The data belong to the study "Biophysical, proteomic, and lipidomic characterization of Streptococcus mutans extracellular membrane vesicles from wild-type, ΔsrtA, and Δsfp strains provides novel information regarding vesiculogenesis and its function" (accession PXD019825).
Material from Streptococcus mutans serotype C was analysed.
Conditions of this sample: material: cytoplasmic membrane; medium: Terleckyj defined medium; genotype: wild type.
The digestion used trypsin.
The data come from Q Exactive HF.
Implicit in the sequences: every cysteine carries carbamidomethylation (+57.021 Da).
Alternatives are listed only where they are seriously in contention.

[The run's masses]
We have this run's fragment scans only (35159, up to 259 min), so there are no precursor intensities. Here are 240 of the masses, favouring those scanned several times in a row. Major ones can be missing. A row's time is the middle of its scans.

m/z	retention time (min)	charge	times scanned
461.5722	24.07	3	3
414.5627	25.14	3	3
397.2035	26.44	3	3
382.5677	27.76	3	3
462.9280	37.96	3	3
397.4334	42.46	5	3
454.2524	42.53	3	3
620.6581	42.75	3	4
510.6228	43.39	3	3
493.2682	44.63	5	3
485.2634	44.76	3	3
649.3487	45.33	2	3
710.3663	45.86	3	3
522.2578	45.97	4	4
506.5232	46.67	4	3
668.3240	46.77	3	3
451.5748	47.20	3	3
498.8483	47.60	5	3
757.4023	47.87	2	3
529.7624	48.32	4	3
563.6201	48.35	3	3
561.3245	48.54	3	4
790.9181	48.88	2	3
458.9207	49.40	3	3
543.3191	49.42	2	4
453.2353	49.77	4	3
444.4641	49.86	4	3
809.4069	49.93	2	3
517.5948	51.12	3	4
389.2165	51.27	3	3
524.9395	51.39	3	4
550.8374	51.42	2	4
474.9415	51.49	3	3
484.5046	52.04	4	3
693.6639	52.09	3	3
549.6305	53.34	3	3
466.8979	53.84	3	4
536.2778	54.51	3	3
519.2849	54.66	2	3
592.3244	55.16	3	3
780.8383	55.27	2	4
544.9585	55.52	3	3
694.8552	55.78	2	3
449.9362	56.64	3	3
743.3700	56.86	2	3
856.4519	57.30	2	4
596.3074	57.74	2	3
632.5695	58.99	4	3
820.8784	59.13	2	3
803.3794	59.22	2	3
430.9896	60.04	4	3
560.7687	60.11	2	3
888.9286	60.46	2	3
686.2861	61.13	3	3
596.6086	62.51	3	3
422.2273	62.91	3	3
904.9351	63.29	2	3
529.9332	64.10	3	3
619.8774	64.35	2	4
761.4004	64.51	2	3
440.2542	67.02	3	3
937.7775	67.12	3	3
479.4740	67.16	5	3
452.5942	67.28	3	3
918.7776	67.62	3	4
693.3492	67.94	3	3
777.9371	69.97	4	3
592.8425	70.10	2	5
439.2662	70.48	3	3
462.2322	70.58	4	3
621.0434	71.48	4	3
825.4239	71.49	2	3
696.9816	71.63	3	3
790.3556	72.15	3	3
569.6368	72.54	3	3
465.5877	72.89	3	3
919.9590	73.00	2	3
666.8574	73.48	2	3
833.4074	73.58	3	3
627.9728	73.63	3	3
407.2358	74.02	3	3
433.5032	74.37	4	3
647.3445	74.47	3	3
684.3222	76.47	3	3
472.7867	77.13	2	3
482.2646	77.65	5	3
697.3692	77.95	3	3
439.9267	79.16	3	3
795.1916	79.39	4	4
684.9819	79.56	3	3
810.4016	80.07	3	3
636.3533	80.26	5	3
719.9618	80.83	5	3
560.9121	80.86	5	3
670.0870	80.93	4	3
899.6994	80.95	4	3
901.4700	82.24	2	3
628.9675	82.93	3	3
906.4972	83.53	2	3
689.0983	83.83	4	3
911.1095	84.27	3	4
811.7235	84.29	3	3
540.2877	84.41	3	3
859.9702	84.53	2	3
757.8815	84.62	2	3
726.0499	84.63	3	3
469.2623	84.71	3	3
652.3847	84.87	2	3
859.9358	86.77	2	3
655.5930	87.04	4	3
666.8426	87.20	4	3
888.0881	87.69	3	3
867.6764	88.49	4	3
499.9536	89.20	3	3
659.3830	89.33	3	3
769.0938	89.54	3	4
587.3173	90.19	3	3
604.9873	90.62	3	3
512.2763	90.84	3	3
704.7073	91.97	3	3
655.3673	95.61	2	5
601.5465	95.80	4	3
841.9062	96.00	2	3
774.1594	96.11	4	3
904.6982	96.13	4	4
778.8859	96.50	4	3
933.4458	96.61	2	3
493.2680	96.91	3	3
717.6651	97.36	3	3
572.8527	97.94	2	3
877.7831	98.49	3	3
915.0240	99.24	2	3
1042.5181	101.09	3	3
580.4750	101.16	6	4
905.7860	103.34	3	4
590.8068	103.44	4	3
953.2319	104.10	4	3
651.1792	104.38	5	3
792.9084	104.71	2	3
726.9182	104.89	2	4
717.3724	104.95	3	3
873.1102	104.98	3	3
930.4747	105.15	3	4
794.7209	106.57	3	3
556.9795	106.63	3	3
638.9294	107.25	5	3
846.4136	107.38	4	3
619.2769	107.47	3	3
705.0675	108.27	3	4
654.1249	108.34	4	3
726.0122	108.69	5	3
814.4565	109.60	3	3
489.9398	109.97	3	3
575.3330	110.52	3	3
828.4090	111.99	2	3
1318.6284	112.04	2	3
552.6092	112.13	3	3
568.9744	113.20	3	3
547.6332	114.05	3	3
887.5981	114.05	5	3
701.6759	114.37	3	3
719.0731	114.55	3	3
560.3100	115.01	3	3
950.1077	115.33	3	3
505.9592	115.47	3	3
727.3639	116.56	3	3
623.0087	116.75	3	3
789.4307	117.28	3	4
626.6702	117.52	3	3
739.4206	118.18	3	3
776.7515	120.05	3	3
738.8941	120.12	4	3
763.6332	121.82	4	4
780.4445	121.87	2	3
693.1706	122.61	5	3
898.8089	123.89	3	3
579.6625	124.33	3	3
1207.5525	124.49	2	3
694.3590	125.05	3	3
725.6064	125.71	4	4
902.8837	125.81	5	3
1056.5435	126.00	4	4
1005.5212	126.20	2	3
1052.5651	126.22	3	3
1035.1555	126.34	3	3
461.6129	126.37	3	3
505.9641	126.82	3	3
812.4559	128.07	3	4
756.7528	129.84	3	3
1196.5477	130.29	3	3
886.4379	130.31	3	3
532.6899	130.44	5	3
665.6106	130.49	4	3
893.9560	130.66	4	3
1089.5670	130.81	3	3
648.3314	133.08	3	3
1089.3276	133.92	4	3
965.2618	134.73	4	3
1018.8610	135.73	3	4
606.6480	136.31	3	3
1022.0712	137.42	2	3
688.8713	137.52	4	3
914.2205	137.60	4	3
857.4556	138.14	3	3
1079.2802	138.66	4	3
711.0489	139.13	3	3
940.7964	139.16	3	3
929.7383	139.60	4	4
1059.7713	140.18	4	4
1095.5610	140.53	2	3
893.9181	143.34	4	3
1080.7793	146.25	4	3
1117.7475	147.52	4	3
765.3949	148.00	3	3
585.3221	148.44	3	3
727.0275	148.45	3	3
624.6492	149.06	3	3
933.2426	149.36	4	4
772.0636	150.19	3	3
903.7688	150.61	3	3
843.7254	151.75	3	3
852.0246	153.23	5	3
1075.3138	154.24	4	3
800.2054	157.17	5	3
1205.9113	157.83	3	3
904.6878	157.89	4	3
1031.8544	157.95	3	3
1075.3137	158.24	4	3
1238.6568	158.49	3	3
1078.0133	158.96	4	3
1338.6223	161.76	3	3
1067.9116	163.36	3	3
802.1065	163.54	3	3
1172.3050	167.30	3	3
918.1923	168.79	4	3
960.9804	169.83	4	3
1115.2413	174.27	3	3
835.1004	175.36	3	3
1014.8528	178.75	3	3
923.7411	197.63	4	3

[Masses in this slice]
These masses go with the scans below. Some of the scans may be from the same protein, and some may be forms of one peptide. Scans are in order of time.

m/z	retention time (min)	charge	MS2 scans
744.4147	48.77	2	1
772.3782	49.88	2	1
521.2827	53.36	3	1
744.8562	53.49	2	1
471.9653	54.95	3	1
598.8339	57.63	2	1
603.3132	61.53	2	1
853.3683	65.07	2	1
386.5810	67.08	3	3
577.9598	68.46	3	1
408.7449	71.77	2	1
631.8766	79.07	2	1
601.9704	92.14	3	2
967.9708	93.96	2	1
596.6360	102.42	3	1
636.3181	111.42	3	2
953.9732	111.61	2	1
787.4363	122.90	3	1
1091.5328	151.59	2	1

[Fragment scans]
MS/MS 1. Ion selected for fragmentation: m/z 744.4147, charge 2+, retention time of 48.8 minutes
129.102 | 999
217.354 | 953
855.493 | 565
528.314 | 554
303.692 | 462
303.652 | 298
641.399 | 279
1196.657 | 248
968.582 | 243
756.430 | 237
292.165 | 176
Fragment annotation:
129.102	y1-H2O
292.165	b2
528.314	y5
641.399	y6
756.430	y7
855.493	y8
968.582	y9
1196.657	y11
Candidates, best first:
- YKNNIVDLGPNLK: 99%
Source protein: ABC transporter permease/substrate binding protein (IGS65_002940, A0AAX1K4T5)

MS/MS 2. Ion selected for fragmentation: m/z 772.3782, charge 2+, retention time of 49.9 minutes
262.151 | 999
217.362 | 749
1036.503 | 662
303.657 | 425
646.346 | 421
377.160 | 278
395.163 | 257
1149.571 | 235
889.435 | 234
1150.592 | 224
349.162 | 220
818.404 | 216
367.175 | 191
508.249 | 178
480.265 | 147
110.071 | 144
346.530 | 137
Fragment annotation:
110.071	immonium H
262.151	y2
377.160	b4-H2O
395.163	b4
508.249	b5
646.346	y6
818.404	y8
889.435	y9
1036.503	y10
1149.571	y11
Candidates, best first:
- EAGHLFAGDGIVDSR: 90%
Source protein: Dienelactone hydrolase family protein (IGS65_000375, A0AAX1K3P4)

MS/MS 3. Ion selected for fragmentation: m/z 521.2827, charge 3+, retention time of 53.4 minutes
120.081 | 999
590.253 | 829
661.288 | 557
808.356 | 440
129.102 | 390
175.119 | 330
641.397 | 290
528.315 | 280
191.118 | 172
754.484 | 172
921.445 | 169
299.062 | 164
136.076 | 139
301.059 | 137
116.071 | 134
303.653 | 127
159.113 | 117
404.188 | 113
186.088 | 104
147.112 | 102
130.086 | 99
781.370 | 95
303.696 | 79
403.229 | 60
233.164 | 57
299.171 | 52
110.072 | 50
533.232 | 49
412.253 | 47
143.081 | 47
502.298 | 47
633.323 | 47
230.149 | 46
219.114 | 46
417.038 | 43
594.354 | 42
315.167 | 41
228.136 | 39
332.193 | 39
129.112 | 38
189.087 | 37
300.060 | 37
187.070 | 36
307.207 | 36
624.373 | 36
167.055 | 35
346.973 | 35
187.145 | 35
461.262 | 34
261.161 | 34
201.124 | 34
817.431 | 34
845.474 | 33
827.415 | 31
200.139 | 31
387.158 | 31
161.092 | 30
Fragment annotation:
120.081	immonium F
129.112	immonium R
175.119	y1
186.088	internal AN
187.070	internal GE
191.118	internal FA-CO
200.139	internal KA
219.114	internal FA
228.136	internal NI
230.149	b2
233.164	internal IF-CO
261.161	internal IF
299.171	internal ANI
387.158	y3-NH3
404.188	y3
412.253	internal ANIL
528.315	b5
533.232	y4
590.253	y5
624.373	b6-NH3
641.397	b6
661.288	y6
754.484	b7
808.356	y7
921.445	y8
Candidates, best first:
- TKANILIFAGENDR: 99%
Source protein: Dienelactone hydrolase family protein (IGS65_000375, A0AAX1K3P4)

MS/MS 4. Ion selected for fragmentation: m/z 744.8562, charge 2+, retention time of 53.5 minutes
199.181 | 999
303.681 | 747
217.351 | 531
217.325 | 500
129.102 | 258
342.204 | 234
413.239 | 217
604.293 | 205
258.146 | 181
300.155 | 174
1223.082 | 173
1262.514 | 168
Fragment annotation:
129.102	y1-H2O
199.181	a2
258.146	y2-NH3
300.155	internal IDA
342.204	b3
413.239	b4
604.293	y5
1262.514	y11
Candidates, best first:
- LIDALEDDDDVQK: 90%
Source protein: Probable transcriptional regulatory protein SMU_1789c (SMU_1789c, Q8DSJ4)

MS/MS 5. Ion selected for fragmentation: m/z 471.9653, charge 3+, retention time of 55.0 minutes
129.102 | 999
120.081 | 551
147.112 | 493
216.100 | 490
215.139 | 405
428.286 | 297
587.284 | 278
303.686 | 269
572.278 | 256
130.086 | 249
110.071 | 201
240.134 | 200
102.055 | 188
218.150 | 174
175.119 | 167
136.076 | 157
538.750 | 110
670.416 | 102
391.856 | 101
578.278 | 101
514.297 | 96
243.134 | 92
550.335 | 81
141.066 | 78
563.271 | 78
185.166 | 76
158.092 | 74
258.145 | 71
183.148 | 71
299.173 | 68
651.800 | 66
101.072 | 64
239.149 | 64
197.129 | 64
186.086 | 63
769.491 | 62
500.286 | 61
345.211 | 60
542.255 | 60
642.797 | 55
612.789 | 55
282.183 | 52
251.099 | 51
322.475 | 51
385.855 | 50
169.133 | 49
Fragment annotation:
101.072	a1
102.055	immonium E
120.081	b2-H2O++
129.102	y1-H2O
130.086	y1-NH3
147.112	y1
218.150	y2
239.149	b2-H2O
240.134	b2-NH3
282.183	internal PLA
428.286	y4
500.286	b4-NH3
670.416	y6
769.491	y7
Candidates, best first:
- QKLFKVELPLAK: 90%
Source protein: ABC transporter permease/substrate binding protein (IGS65_002940, A0AAX1K4T5)

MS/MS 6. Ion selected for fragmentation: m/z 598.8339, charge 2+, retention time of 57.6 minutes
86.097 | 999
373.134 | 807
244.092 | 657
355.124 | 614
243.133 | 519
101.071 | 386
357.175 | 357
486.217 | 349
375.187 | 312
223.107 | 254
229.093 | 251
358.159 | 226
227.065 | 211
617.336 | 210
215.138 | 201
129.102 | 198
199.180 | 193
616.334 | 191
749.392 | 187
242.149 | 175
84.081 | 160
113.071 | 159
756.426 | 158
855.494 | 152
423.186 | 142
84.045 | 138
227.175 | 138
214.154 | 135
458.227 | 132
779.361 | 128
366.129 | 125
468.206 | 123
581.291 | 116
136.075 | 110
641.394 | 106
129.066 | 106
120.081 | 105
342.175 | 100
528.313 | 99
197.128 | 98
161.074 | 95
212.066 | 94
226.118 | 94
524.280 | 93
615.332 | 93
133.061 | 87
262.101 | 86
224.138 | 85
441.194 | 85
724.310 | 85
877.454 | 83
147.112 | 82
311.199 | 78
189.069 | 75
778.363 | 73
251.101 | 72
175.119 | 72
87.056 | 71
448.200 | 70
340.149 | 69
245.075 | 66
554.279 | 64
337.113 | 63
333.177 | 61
Against scan 1, this peptide measures about 291.16 Da lighter. Recurring here: scan 1's y5, y6, y7 and y8.
Fragment annotation:
84.081	immonium K-NH3
86.097	immonium L/I
87.056	a1
129.102	y1-H2O
147.112	y1
212.066	b2-NH3
229.093	b2
342.175	b3
528.313	y5
641.394	y6
756.426	y7
855.494	y8
Candidates, best first:
- NNIVDLGPNLK: 99%
Source protein: ABC transporter permease/substrate binding protein (IGS65_002940, A0AAX1K4T5)

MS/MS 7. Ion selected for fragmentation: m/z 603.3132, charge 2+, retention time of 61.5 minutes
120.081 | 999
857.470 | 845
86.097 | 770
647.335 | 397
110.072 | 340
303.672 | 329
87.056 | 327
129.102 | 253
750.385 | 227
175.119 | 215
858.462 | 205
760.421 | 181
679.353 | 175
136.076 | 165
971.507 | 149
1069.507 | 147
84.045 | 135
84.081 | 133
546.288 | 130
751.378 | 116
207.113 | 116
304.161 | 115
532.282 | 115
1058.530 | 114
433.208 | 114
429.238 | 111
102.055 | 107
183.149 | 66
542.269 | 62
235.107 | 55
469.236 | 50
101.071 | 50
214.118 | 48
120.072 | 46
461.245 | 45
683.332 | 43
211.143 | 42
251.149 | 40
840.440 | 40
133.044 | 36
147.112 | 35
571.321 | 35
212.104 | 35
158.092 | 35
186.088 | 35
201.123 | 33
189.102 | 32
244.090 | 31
Fragment annotation:
84.045	immonium E-H2O
86.097	immonium L/I
87.056	immonium N
102.055	immonium E
120.081	immonium F
158.092	y1-NH3
175.119	y1
183.149	internal PL-CO
207.113	a2
211.143	internal PL
212.104	internal NP
235.107	b2
304.161	y2
429.238	y7++
433.208	y3
546.288	y4
647.335	y5
760.421	y6
840.440	y7-NH3
857.470	y7
971.507	y8
Candidates, best first:
- FSNPLTLEER: 99%
Source protein: Ribonuclease HIII (rnhC, Q8DSC8)

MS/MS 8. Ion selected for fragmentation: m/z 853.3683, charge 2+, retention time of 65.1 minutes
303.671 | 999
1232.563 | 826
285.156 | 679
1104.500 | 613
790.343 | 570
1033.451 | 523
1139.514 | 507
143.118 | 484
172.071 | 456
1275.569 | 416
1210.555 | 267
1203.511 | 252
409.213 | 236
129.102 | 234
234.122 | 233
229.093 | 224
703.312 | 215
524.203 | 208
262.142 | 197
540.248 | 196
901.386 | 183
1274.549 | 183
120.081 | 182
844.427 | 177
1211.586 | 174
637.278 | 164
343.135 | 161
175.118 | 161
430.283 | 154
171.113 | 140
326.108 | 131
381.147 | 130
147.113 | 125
Fragment annotation:
120.081	immonium F
129.102	y1-H2O
147.113	y1
172.071	b2
229.093	b3
262.142	y2
326.108	b4-NH3
343.135	b4
409.213	y3
540.248	y4
703.312	y5
790.343	y6
1104.500	y10
1232.563	y12
Candidates, best first:
- NGGNMGAAGSVSYMFDK: 99%
Source protein: Probable transcriptional regulatory protein SMU_1789c (SMU_1789c, Q8DSJ4)

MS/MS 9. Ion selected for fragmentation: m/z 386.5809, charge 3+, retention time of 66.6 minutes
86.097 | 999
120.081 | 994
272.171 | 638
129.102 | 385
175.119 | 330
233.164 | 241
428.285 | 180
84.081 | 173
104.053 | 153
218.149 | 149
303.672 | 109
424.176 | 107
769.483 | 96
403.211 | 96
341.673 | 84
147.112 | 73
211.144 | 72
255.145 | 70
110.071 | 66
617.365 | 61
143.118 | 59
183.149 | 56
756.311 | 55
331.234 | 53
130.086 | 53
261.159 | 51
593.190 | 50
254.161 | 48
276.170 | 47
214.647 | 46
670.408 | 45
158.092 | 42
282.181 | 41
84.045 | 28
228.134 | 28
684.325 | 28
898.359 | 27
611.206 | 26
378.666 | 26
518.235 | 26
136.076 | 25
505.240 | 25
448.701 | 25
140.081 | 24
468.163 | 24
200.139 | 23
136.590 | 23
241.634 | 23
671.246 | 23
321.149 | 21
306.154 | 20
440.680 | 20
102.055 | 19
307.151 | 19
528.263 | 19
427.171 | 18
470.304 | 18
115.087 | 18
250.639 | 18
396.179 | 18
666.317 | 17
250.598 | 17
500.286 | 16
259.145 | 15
Relative to scan 5, the neutral mass is about 256.15 Da lighter. Recurring here: scan 5's y1, y2, y4, y6 and y7.
Fragment annotation:
84.045	immonium E-H2O
84.081	immonium K-NH3
86.097	immonium L/I
102.055	immonium E
120.081	immonium F
129.102	y1-H2O
130.086	y1-NH3
147.112	y1
183.149	internal LP-CO
200.139	y2-H2O
211.144	internal LP
214.647	y4++
218.149	y2
233.164	a2
261.159	b2
276.170	internal FK
282.181	internal PLA
331.234	y3
428.285	y4
617.365	b5
670.408	y6
769.483	y7
Candidates, best first:
- LFKVELPLAK: 99%
Source protein: ABC transporter permease/substrate binding protein (IGS65_002940, A0AAX1K4T5)

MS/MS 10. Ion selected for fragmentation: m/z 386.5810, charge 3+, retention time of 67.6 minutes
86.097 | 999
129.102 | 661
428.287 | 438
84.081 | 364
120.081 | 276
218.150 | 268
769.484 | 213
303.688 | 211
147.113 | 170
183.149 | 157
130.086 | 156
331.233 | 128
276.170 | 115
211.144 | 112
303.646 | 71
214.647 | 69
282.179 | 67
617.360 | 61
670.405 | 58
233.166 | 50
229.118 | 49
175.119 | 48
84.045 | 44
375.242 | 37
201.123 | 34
Same precursor as scan 9. The peaks in common include that scan's b5, y1, y2, y3, y4, y4++, y6 and y7.
Fragment annotation:
84.045	immonium E-H2O
84.081	immonium K-NH3
86.097	immonium L/I
120.081	immonium F
129.102	y1-H2O
130.086	y1-NH3
147.113	y1
183.149	internal LP-CO
201.123	y2-NH3
211.144	internal LP
214.647	y4++
218.150	y2
229.118	internal VE
233.166	a2
276.170	internal FK
282.179	internal PLA
331.233	y3
375.242	internal FKV
428.287	y4
617.360	b5
670.405	y6
769.484	y7
Candidates, best first:
- LFKVELPLAK: 99%
Source protein: ABC transporter permease/substrate binding protein (IGS65_002940, A0AAX1K4T5)

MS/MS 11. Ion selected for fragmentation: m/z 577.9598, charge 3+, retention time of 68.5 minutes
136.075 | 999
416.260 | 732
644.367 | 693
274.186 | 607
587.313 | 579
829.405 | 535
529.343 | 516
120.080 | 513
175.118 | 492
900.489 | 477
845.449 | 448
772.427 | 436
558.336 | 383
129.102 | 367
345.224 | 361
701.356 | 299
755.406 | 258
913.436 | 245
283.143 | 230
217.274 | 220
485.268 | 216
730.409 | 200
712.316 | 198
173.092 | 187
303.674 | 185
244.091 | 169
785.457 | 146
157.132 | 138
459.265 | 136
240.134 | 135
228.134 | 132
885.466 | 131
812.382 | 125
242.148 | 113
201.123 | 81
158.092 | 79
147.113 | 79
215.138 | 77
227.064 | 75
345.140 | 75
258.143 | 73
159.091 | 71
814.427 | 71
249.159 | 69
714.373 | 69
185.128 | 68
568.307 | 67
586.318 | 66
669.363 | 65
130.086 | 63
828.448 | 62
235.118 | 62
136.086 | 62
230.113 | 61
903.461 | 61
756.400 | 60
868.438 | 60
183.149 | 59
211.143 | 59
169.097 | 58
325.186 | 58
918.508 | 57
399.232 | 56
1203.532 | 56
Fragment annotation:
158.092	y1-NH3
175.118	y1
240.134	b2-H2O
242.148	internal IAG
258.143	b2
345.140	internal TQD
345.224	y3
399.232	y4-NH3
416.260	y4
485.268	b4
529.343	y5
568.307	b5-H2O
586.318	b5
644.367	y6
714.373	b6
755.406	y7-NH3
772.427	y7
812.382	b7-NH3
829.405	b7
885.466	y8-H2O
903.461	y8
1203.532	b10
Candidates, best first:
- KENLTQDMQDIAGLR: 99%
Source protein: GTP pyrophosphokinase family protein (IGS65_003010, A0AAX1K4L0)

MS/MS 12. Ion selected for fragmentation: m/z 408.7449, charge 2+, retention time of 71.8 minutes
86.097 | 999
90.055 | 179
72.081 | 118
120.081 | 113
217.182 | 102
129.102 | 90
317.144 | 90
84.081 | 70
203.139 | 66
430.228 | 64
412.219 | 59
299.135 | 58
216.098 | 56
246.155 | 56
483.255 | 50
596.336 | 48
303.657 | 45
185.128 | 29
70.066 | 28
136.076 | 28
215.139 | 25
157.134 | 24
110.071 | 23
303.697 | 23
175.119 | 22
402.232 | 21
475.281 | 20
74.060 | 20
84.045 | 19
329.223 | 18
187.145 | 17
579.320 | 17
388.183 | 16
Fragment annotation:
74.060	a1
86.097	immonium L/I
90.055	y1
185.128	y2-H2O
187.145	internal TI-CO
203.139	y2
215.139	internal TI
216.098	b2
299.135	b3-H2O
317.144	b3
402.232	a4
412.219	b4-H2O
430.228	b4
596.336	b6-H2O
Candidates, best first:
- TNTIIALA: 98%
Source protein: ABC transporter permease/substrate binding protein (IGS65_002940, A0AAX1K4T5)

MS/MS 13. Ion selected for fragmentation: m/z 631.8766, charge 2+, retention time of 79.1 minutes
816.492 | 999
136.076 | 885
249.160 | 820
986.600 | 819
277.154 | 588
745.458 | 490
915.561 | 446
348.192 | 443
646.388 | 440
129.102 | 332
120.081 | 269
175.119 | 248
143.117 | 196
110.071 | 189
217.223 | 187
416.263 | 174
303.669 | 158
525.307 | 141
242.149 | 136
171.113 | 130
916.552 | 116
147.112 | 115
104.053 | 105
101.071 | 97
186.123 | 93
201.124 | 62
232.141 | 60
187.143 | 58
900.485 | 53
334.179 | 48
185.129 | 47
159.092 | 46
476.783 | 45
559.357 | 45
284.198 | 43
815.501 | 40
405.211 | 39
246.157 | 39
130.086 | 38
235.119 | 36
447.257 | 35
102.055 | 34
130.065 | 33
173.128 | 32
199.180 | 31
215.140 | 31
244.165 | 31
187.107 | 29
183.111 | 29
Fragment annotation:
136.076	immonium Y
143.117	internal AV-CO
171.113	internal AV
173.128	internal SI-CO
175.119	y1
183.111	internal SI-H2O
185.129	internal LA
187.107	internal VS
201.124	internal SI
242.149	internal AVA
246.157	y2
249.160	a2
277.154	b2
284.198	internal LAV
348.192	b3
447.257	b4
559.357	y5
646.388	y6
745.458	y7
816.492	y8
915.561	y9
986.600	y10
Candidates, best first:
- YLAVAVSSIIAR: 99%
Source protein: Ribonuclease HIII (rnhC, Q8DSC8)

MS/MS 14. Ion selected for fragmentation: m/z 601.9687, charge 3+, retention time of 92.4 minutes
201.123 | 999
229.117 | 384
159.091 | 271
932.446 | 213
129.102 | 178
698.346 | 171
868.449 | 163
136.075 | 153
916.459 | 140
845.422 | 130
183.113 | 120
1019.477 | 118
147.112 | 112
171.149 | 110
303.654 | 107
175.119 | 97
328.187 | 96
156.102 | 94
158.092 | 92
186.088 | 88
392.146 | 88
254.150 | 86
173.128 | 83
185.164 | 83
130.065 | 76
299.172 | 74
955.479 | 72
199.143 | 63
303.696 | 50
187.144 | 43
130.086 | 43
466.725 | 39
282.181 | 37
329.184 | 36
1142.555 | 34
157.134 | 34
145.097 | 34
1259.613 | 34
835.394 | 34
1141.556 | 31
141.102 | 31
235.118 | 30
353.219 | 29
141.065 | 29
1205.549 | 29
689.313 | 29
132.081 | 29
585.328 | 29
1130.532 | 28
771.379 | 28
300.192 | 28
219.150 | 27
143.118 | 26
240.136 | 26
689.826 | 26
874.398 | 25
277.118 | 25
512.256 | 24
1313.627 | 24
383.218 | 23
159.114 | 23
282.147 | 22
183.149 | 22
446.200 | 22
Fragment annotation:
129.102	y1-H2O
130.086	y1-NH3
147.112	y1
159.091	immonium W
171.149	internal VV-CO
183.113	y3++
199.143	internal VV
201.123	a2
229.117	b2
235.118	internal PH
300.192	a3
328.187	b3
446.200	internal TAWS
466.725	y7++
512.256	y4
689.313	y11++
835.394	y6
868.449	y7-CH4SO
932.446	y7
955.479	y8-CH4SO
1019.477	y8
1141.556	y9-CH4SO
1142.555	y9-CH4SO isotope
1205.549	y9
Candidates, best first:
- DIVVTAWSPHWM(+15.99)FAK: 99%
Source protein: ABC transporter permease/substrate binding protein (IGS65_002940, A0AAX1K4T5)
Another precursor seems to contribute: NALVFEDVAFSVEHAR, 3+, precursor 601.97. Ions: y1 175.119, b2 186.088, b3 299.172, y3 383.218, y7 845.422, y8 916.459

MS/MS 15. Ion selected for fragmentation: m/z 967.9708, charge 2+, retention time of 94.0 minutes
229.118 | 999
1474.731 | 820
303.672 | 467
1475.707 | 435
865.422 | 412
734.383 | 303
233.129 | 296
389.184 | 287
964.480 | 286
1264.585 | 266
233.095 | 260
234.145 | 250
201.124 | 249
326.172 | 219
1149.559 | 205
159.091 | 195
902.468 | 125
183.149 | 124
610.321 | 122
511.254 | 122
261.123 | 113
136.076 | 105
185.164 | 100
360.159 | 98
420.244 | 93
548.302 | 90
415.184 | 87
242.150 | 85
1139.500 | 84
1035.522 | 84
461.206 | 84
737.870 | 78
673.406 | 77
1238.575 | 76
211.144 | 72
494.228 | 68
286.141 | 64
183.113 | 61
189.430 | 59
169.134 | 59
Fragment annotation:
159.091	immonium W
183.149	internal PL-CO
201.124	a2
211.144	internal PL
229.118	b2
233.095	internal MT
234.145	y2
326.172	internal PLD
360.159	b3
420.244	y4
461.206	b4
548.302	y5
610.321	internal PLDNAV
734.383	y6
737.870	y13++
865.422	y7
1035.522	y9
1149.559	y10
1264.585	y11
1474.731	y13
Candidates, best first:
- VEMTPLDNAVMWQSVSK: 99%
Source protein: ABC transporter permease/substrate binding protein (IGS65_002940, A0AAX1K4T5)
Another precursor seems to contribute: GDIEFEGGNIGGDWVIQK, 2+, precursor 967.47. Ions: b3 286.141, b4 415.184, y5 673.406, y8 902.468

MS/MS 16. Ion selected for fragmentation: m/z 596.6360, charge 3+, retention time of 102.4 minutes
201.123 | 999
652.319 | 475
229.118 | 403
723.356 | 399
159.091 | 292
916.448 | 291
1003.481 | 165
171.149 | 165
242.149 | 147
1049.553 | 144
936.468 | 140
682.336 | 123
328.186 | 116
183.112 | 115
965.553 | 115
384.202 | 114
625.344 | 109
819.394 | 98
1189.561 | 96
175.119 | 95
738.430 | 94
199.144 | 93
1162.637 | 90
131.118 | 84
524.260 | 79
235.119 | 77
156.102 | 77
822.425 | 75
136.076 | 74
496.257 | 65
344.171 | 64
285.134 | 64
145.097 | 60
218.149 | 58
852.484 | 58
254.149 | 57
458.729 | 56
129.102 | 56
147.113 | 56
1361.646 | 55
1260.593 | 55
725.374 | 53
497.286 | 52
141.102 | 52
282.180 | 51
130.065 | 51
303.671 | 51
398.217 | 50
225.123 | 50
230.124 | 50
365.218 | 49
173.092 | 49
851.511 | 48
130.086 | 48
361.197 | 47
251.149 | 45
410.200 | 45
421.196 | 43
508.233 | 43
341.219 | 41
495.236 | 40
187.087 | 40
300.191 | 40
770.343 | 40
Compared with scan 14, this peptide measures about 16.00 Da lighter. The peaks in common include scan 14's b2, b3, y1 and y3++. Moved by the same mass, divided by the ion's charge: that scan's y4 to 496.257, y6 to 819.394, y7 to 916.448, y7++ to 458.729, y8 to 1003.481.
Fragment annotation:
129.102	y1-H2O
130.086	y1-NH3
145.097	internal TA-CO
147.113	y1
159.091	immonium W
171.149	internal VV-CO
173.092	internal TA
183.112	y3++
199.144	internal VV
201.123	a2
218.149	y2
229.118	b2
235.119	internal PH
300.191	a3
328.186	b3
365.218	y3
410.200	y6++
421.196	internal PHW
458.729	y7++
496.257	y4
508.233	internal WSPH
682.336	y5
770.343	internal PHWMFA
819.394	y6
916.448	y7
1003.481	y8
1189.561	y9
1260.593	y10
1361.646	y11
Candidates, best first:
- DIVVTAWSPHWMFAK: 99%
Source protein: ABC transporter permease/substrate binding protein (IGS65_002940, A0AAX1K4T5)
Another precursor seems to contribute: IQVFHLLNVAGAYWR, 3+, precursor 596.33. Ions: y1 175.119, b2 242.149, b3 341.219, y2 361.197, y3 524.260, b5 625.344, y5 652.319, y6 723.356, b6 738.430, y7 822.425, b7 851.511, y8 936.468, b8 965.553, y9 1049.553, y10 1162.637

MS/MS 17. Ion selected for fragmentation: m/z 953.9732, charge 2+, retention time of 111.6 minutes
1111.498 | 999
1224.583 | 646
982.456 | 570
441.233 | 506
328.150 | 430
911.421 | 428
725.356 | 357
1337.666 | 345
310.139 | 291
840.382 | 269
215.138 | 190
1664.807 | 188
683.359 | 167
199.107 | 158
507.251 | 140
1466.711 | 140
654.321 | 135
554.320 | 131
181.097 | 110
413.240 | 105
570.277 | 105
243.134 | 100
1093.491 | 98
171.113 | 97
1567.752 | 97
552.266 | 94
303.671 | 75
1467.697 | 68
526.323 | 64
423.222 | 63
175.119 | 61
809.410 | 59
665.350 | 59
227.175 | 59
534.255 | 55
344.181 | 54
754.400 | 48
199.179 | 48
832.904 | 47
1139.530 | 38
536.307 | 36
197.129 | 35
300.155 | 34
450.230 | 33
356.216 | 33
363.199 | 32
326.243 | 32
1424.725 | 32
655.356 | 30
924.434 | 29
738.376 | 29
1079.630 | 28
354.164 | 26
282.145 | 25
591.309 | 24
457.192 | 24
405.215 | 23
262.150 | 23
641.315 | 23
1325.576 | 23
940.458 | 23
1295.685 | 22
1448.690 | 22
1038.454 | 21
Fragment annotation:
171.113	internal PT-CO
175.119	y1
181.097	internal PT-H2O
199.107	internal PT
199.179	internal LI-CO
215.138	a2
227.175	internal LI
243.134	b2
262.150	y2
310.139	internal PTE-H2O
328.150	internal PTE
344.181	internal TEL
356.216	internal ELI
363.199	y3
413.240	a4
423.222	b4-H2O
441.233	b4
450.230	y4
507.251	y5
552.266	b5-H2O
554.320	internal PTELI
570.277	b5
654.321	y6
665.350	b6-H2O
683.359	b6
725.356	y7
832.904	y16++
840.382	y8
911.421	y9
982.456	y10
1093.491	y11-H2O
1111.498	y11
1224.583	y12
1337.666	y13
1448.690	y14-H2O
1466.711	y14
1567.752	y15
1664.807	y16
Candidates, best first:
- EIPTELIEAADAFGSTSR: 99%
Source protein: ABC transporter permease/substrate binding protein (IGS65_002940, A0AAX1K4T5)

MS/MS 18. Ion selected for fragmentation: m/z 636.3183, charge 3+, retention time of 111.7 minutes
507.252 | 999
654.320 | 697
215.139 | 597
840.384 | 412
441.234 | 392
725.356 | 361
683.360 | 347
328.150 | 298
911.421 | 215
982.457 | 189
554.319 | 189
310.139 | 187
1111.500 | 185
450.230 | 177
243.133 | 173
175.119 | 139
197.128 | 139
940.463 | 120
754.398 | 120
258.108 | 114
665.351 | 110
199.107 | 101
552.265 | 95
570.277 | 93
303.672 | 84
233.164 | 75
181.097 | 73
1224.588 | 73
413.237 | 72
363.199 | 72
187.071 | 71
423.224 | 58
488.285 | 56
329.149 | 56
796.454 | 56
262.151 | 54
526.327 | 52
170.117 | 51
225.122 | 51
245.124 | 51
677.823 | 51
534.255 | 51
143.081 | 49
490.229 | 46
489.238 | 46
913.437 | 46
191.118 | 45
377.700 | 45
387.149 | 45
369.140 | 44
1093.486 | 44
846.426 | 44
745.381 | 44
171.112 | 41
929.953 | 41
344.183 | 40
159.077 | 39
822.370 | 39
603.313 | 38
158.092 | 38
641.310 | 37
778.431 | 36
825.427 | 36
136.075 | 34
The same neutral mass as scan 17, in a different charge state and at about the same time. Shared peaks include scan 17's y5, y6, y7, y8, y9, y10, y11 and y12.
Fragment annotation:
143.081	internal AA
158.092	y1-NH3
159.077	internal AD-CO
171.112	internal PT-CO
175.119	y1
181.097	internal PT-H2O
187.071	internal AD
199.107	internal PT
215.139	a2
225.122	b2-H2O
243.133	b2
245.124	y2-NH3
258.108	internal AAD
262.151	y2
310.139	internal PTE-H2O
328.150	internal PTE
344.183	internal TEL
363.199	y3
387.149	internal EAAD
413.237	a4
423.224	b4-H2O
441.234	b4
450.230	y4
489.238	y5-H2O
490.229	y5-NH3
507.252	y5
552.265	b5-H2O
554.319	internal PTELI
570.277	b5
654.320	y6
665.351	b6-H2O
683.360	b6
725.356	y7
778.431	b7-H2O
822.370	y8-H2O
840.384	y8
911.421	y9
982.457	y10
1093.486	y11-H2O
1111.500	y11
1224.588	y12
Candidates, best first:
- EIPTELIEAADAFGSTSR: 99%
Source protein: ABC transporter permease/substrate binding protein (IGS65_002940, A0AAX1K4T5)
Another precursor seems to contribute: FLASHELDYIQM(+15.99)QVTAADEALR, 4+, precursor 635.06. Ions: y4 488.285, y5 603.313, y7 745.381, y8 846.426, b8 913.437

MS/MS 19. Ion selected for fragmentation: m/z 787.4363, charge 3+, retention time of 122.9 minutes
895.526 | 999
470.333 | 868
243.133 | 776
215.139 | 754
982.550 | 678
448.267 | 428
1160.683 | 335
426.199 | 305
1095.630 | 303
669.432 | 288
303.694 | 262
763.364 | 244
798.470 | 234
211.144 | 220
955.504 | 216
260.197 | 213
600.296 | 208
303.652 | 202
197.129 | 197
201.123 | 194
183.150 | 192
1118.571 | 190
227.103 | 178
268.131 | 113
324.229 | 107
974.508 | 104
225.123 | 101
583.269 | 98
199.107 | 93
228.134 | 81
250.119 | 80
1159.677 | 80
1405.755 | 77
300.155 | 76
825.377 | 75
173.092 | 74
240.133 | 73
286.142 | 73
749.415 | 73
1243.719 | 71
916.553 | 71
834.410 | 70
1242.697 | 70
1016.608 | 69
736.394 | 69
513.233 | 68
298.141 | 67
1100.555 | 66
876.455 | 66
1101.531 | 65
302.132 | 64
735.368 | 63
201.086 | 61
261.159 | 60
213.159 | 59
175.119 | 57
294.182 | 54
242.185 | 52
Fragment annotation:
173.092	internal EA-CO
183.150	internal LP-CO
199.107	internal PE-CO
201.086	internal EA
201.123	internal SL
211.144	internal LP
215.139	a2
225.123	b2-H2O
227.103	internal PE
228.134	internal LN
242.185	y2-H2O
243.133	b2
260.197	y2
261.159	internal FL
298.141	internal PEA
324.229	internal LLP
426.199	internal PEAQ
448.267	y8++
470.333	y4
600.296	internal PSTSLN
669.432	y6
798.470	y7
895.526	y8
955.504	b9
982.550	y9
1095.630	y10
1100.555	b10-H2O
1101.531	b10-NH3
1118.571	b10
1242.697	y11
1405.755	y12
Candidates, best first:
- ELLPSTSLNYFLSPEAQPLIK: 90%
Source protein: [Citrate [pro-3S]-lyase] ligase (orf5, Q8VUG8)

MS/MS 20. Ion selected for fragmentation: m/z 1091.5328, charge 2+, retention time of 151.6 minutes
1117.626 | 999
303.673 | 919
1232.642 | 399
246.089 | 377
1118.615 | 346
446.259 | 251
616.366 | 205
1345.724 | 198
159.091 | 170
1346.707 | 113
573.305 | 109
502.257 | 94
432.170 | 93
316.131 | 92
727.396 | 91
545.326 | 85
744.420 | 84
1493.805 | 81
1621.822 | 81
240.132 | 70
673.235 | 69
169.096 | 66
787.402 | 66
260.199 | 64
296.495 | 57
Fragment annotation:
159.091	immonium W
246.089	b2
260.199	y2
432.170	b3
446.259	y4
545.326	y5
616.366	y6
673.235	b5-NH3
727.396	y7-NH3
744.420	y7
1117.626	y10
1232.642	y11
1345.724	y12
1621.822	y14
Candidates, best first:
- MNWEEFLDPYIQAVGELK: 99%
Source protein: GTP pyrophosphokinase family protein (IGS65_003010, A0AAX1K4L0)

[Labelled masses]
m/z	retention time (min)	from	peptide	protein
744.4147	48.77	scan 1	YKNNIVDLGPNLK	ABC transporter permease/substrate binding protein (A0AAX1K4T5)
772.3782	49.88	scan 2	EAGHLFAGDGIVDSR	Dienelactone hydrolase family protein (A0AAX1K3P4)
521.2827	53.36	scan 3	TKANILIFAGENDR	Dienelactone hydrolase family protein (A0AAX1K3P4)
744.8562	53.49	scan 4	LIDALEDDDDVQK	SMU_1789c
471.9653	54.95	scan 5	QKLFKVELPLAK	ABC transporter permease/substrate binding protein (A0AAX1K4T5)
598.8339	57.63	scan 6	NNIVDLGPNLK	ABC transporter permease/substrate binding protein (A0AAX1K4T5)
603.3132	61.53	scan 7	FSNPLTLEER	rnhC
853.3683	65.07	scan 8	NGGNMGAAGSVSYMFDK	SMU_1789c
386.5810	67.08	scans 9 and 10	LFKVELPLAK	ABC transporter permease/substrate binding protein (A0AAX1K4T5)
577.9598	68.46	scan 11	KENLTQDMQDIAGLR	GTP pyrophosphokinase family protein (A0AAX1K4L0)
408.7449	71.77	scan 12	TNTIIALA	ABC transporter permease/substrate binding protein (A0AAX1K4T5)
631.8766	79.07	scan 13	YLAVAVSSIIAR	rnhC
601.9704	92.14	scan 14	DIVVTAWSPHWM(+15.99)FAK	ABC transporter permease/substrate binding protein (A0AAX1K4T5)
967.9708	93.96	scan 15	VEMTPLDNAVMWQSVSK	ABC transporter permease/substrate binding protein (A0AAX1K4T5)
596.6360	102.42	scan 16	DIVVTAWSPHWMFAK	ABC transporter permease/substrate binding protein (A0AAX1K4T5)
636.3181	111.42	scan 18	EIPTELIEAADAFGSTSR	ABC transporter permease/substrate binding protein (A0AAX1K4T5)
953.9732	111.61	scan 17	EIPTELIEAADAFGSTSR	ABC transporter permease/substrate binding protein (A0AAX1K4T5)
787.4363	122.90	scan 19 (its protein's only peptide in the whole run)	ELLPSTSLNYFLSPEAQPLIK	orf5 (rests on one peptide)
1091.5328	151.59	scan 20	MNWEEFLDPYIQAVGELK	GTP pyrophosphokinase family protein (A0AAX1K4L0)

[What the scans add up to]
- Scans 1, 5, 6, 9, 10, 12, 14, 15, 16, 17 and 18: 8 peptides of ABC transporter permease/substrate binding protein (IGS65_002940, A0AAX1K4T5). These scans cover residues 181-210, 290-297, 351-367, 389-401 and 479-493 of its 576 residues.
- Scans 2 and 3: 2 peptides of Dienelactone hydrolase family protein (IGS65_000375, A0AAX1K3P4). These scans cover residues 253-266 and 292-306 of its 339 residues.
- Scans 4 and 8: 2 peptides of Probable transcriptional regulatory protein SMU_1789c (SMU_1789c, Q8DSJ4). These scans cover residues 117-133 and 218-230 of its 238 residues.
- Scans 7 and 13: 2 peptides of Ribonuclease HIII (rnhC, Q8DSC8). These scans cover residues 215-224 and 229-240 of its 303 residues.
- Scans 11 and 20: 2 peptides of GTP pyrophosphokinase family protein (IGS65_003010, A0AAX1K4L0). These scans cover residues 1-18 and 61-75 of its 221 residues.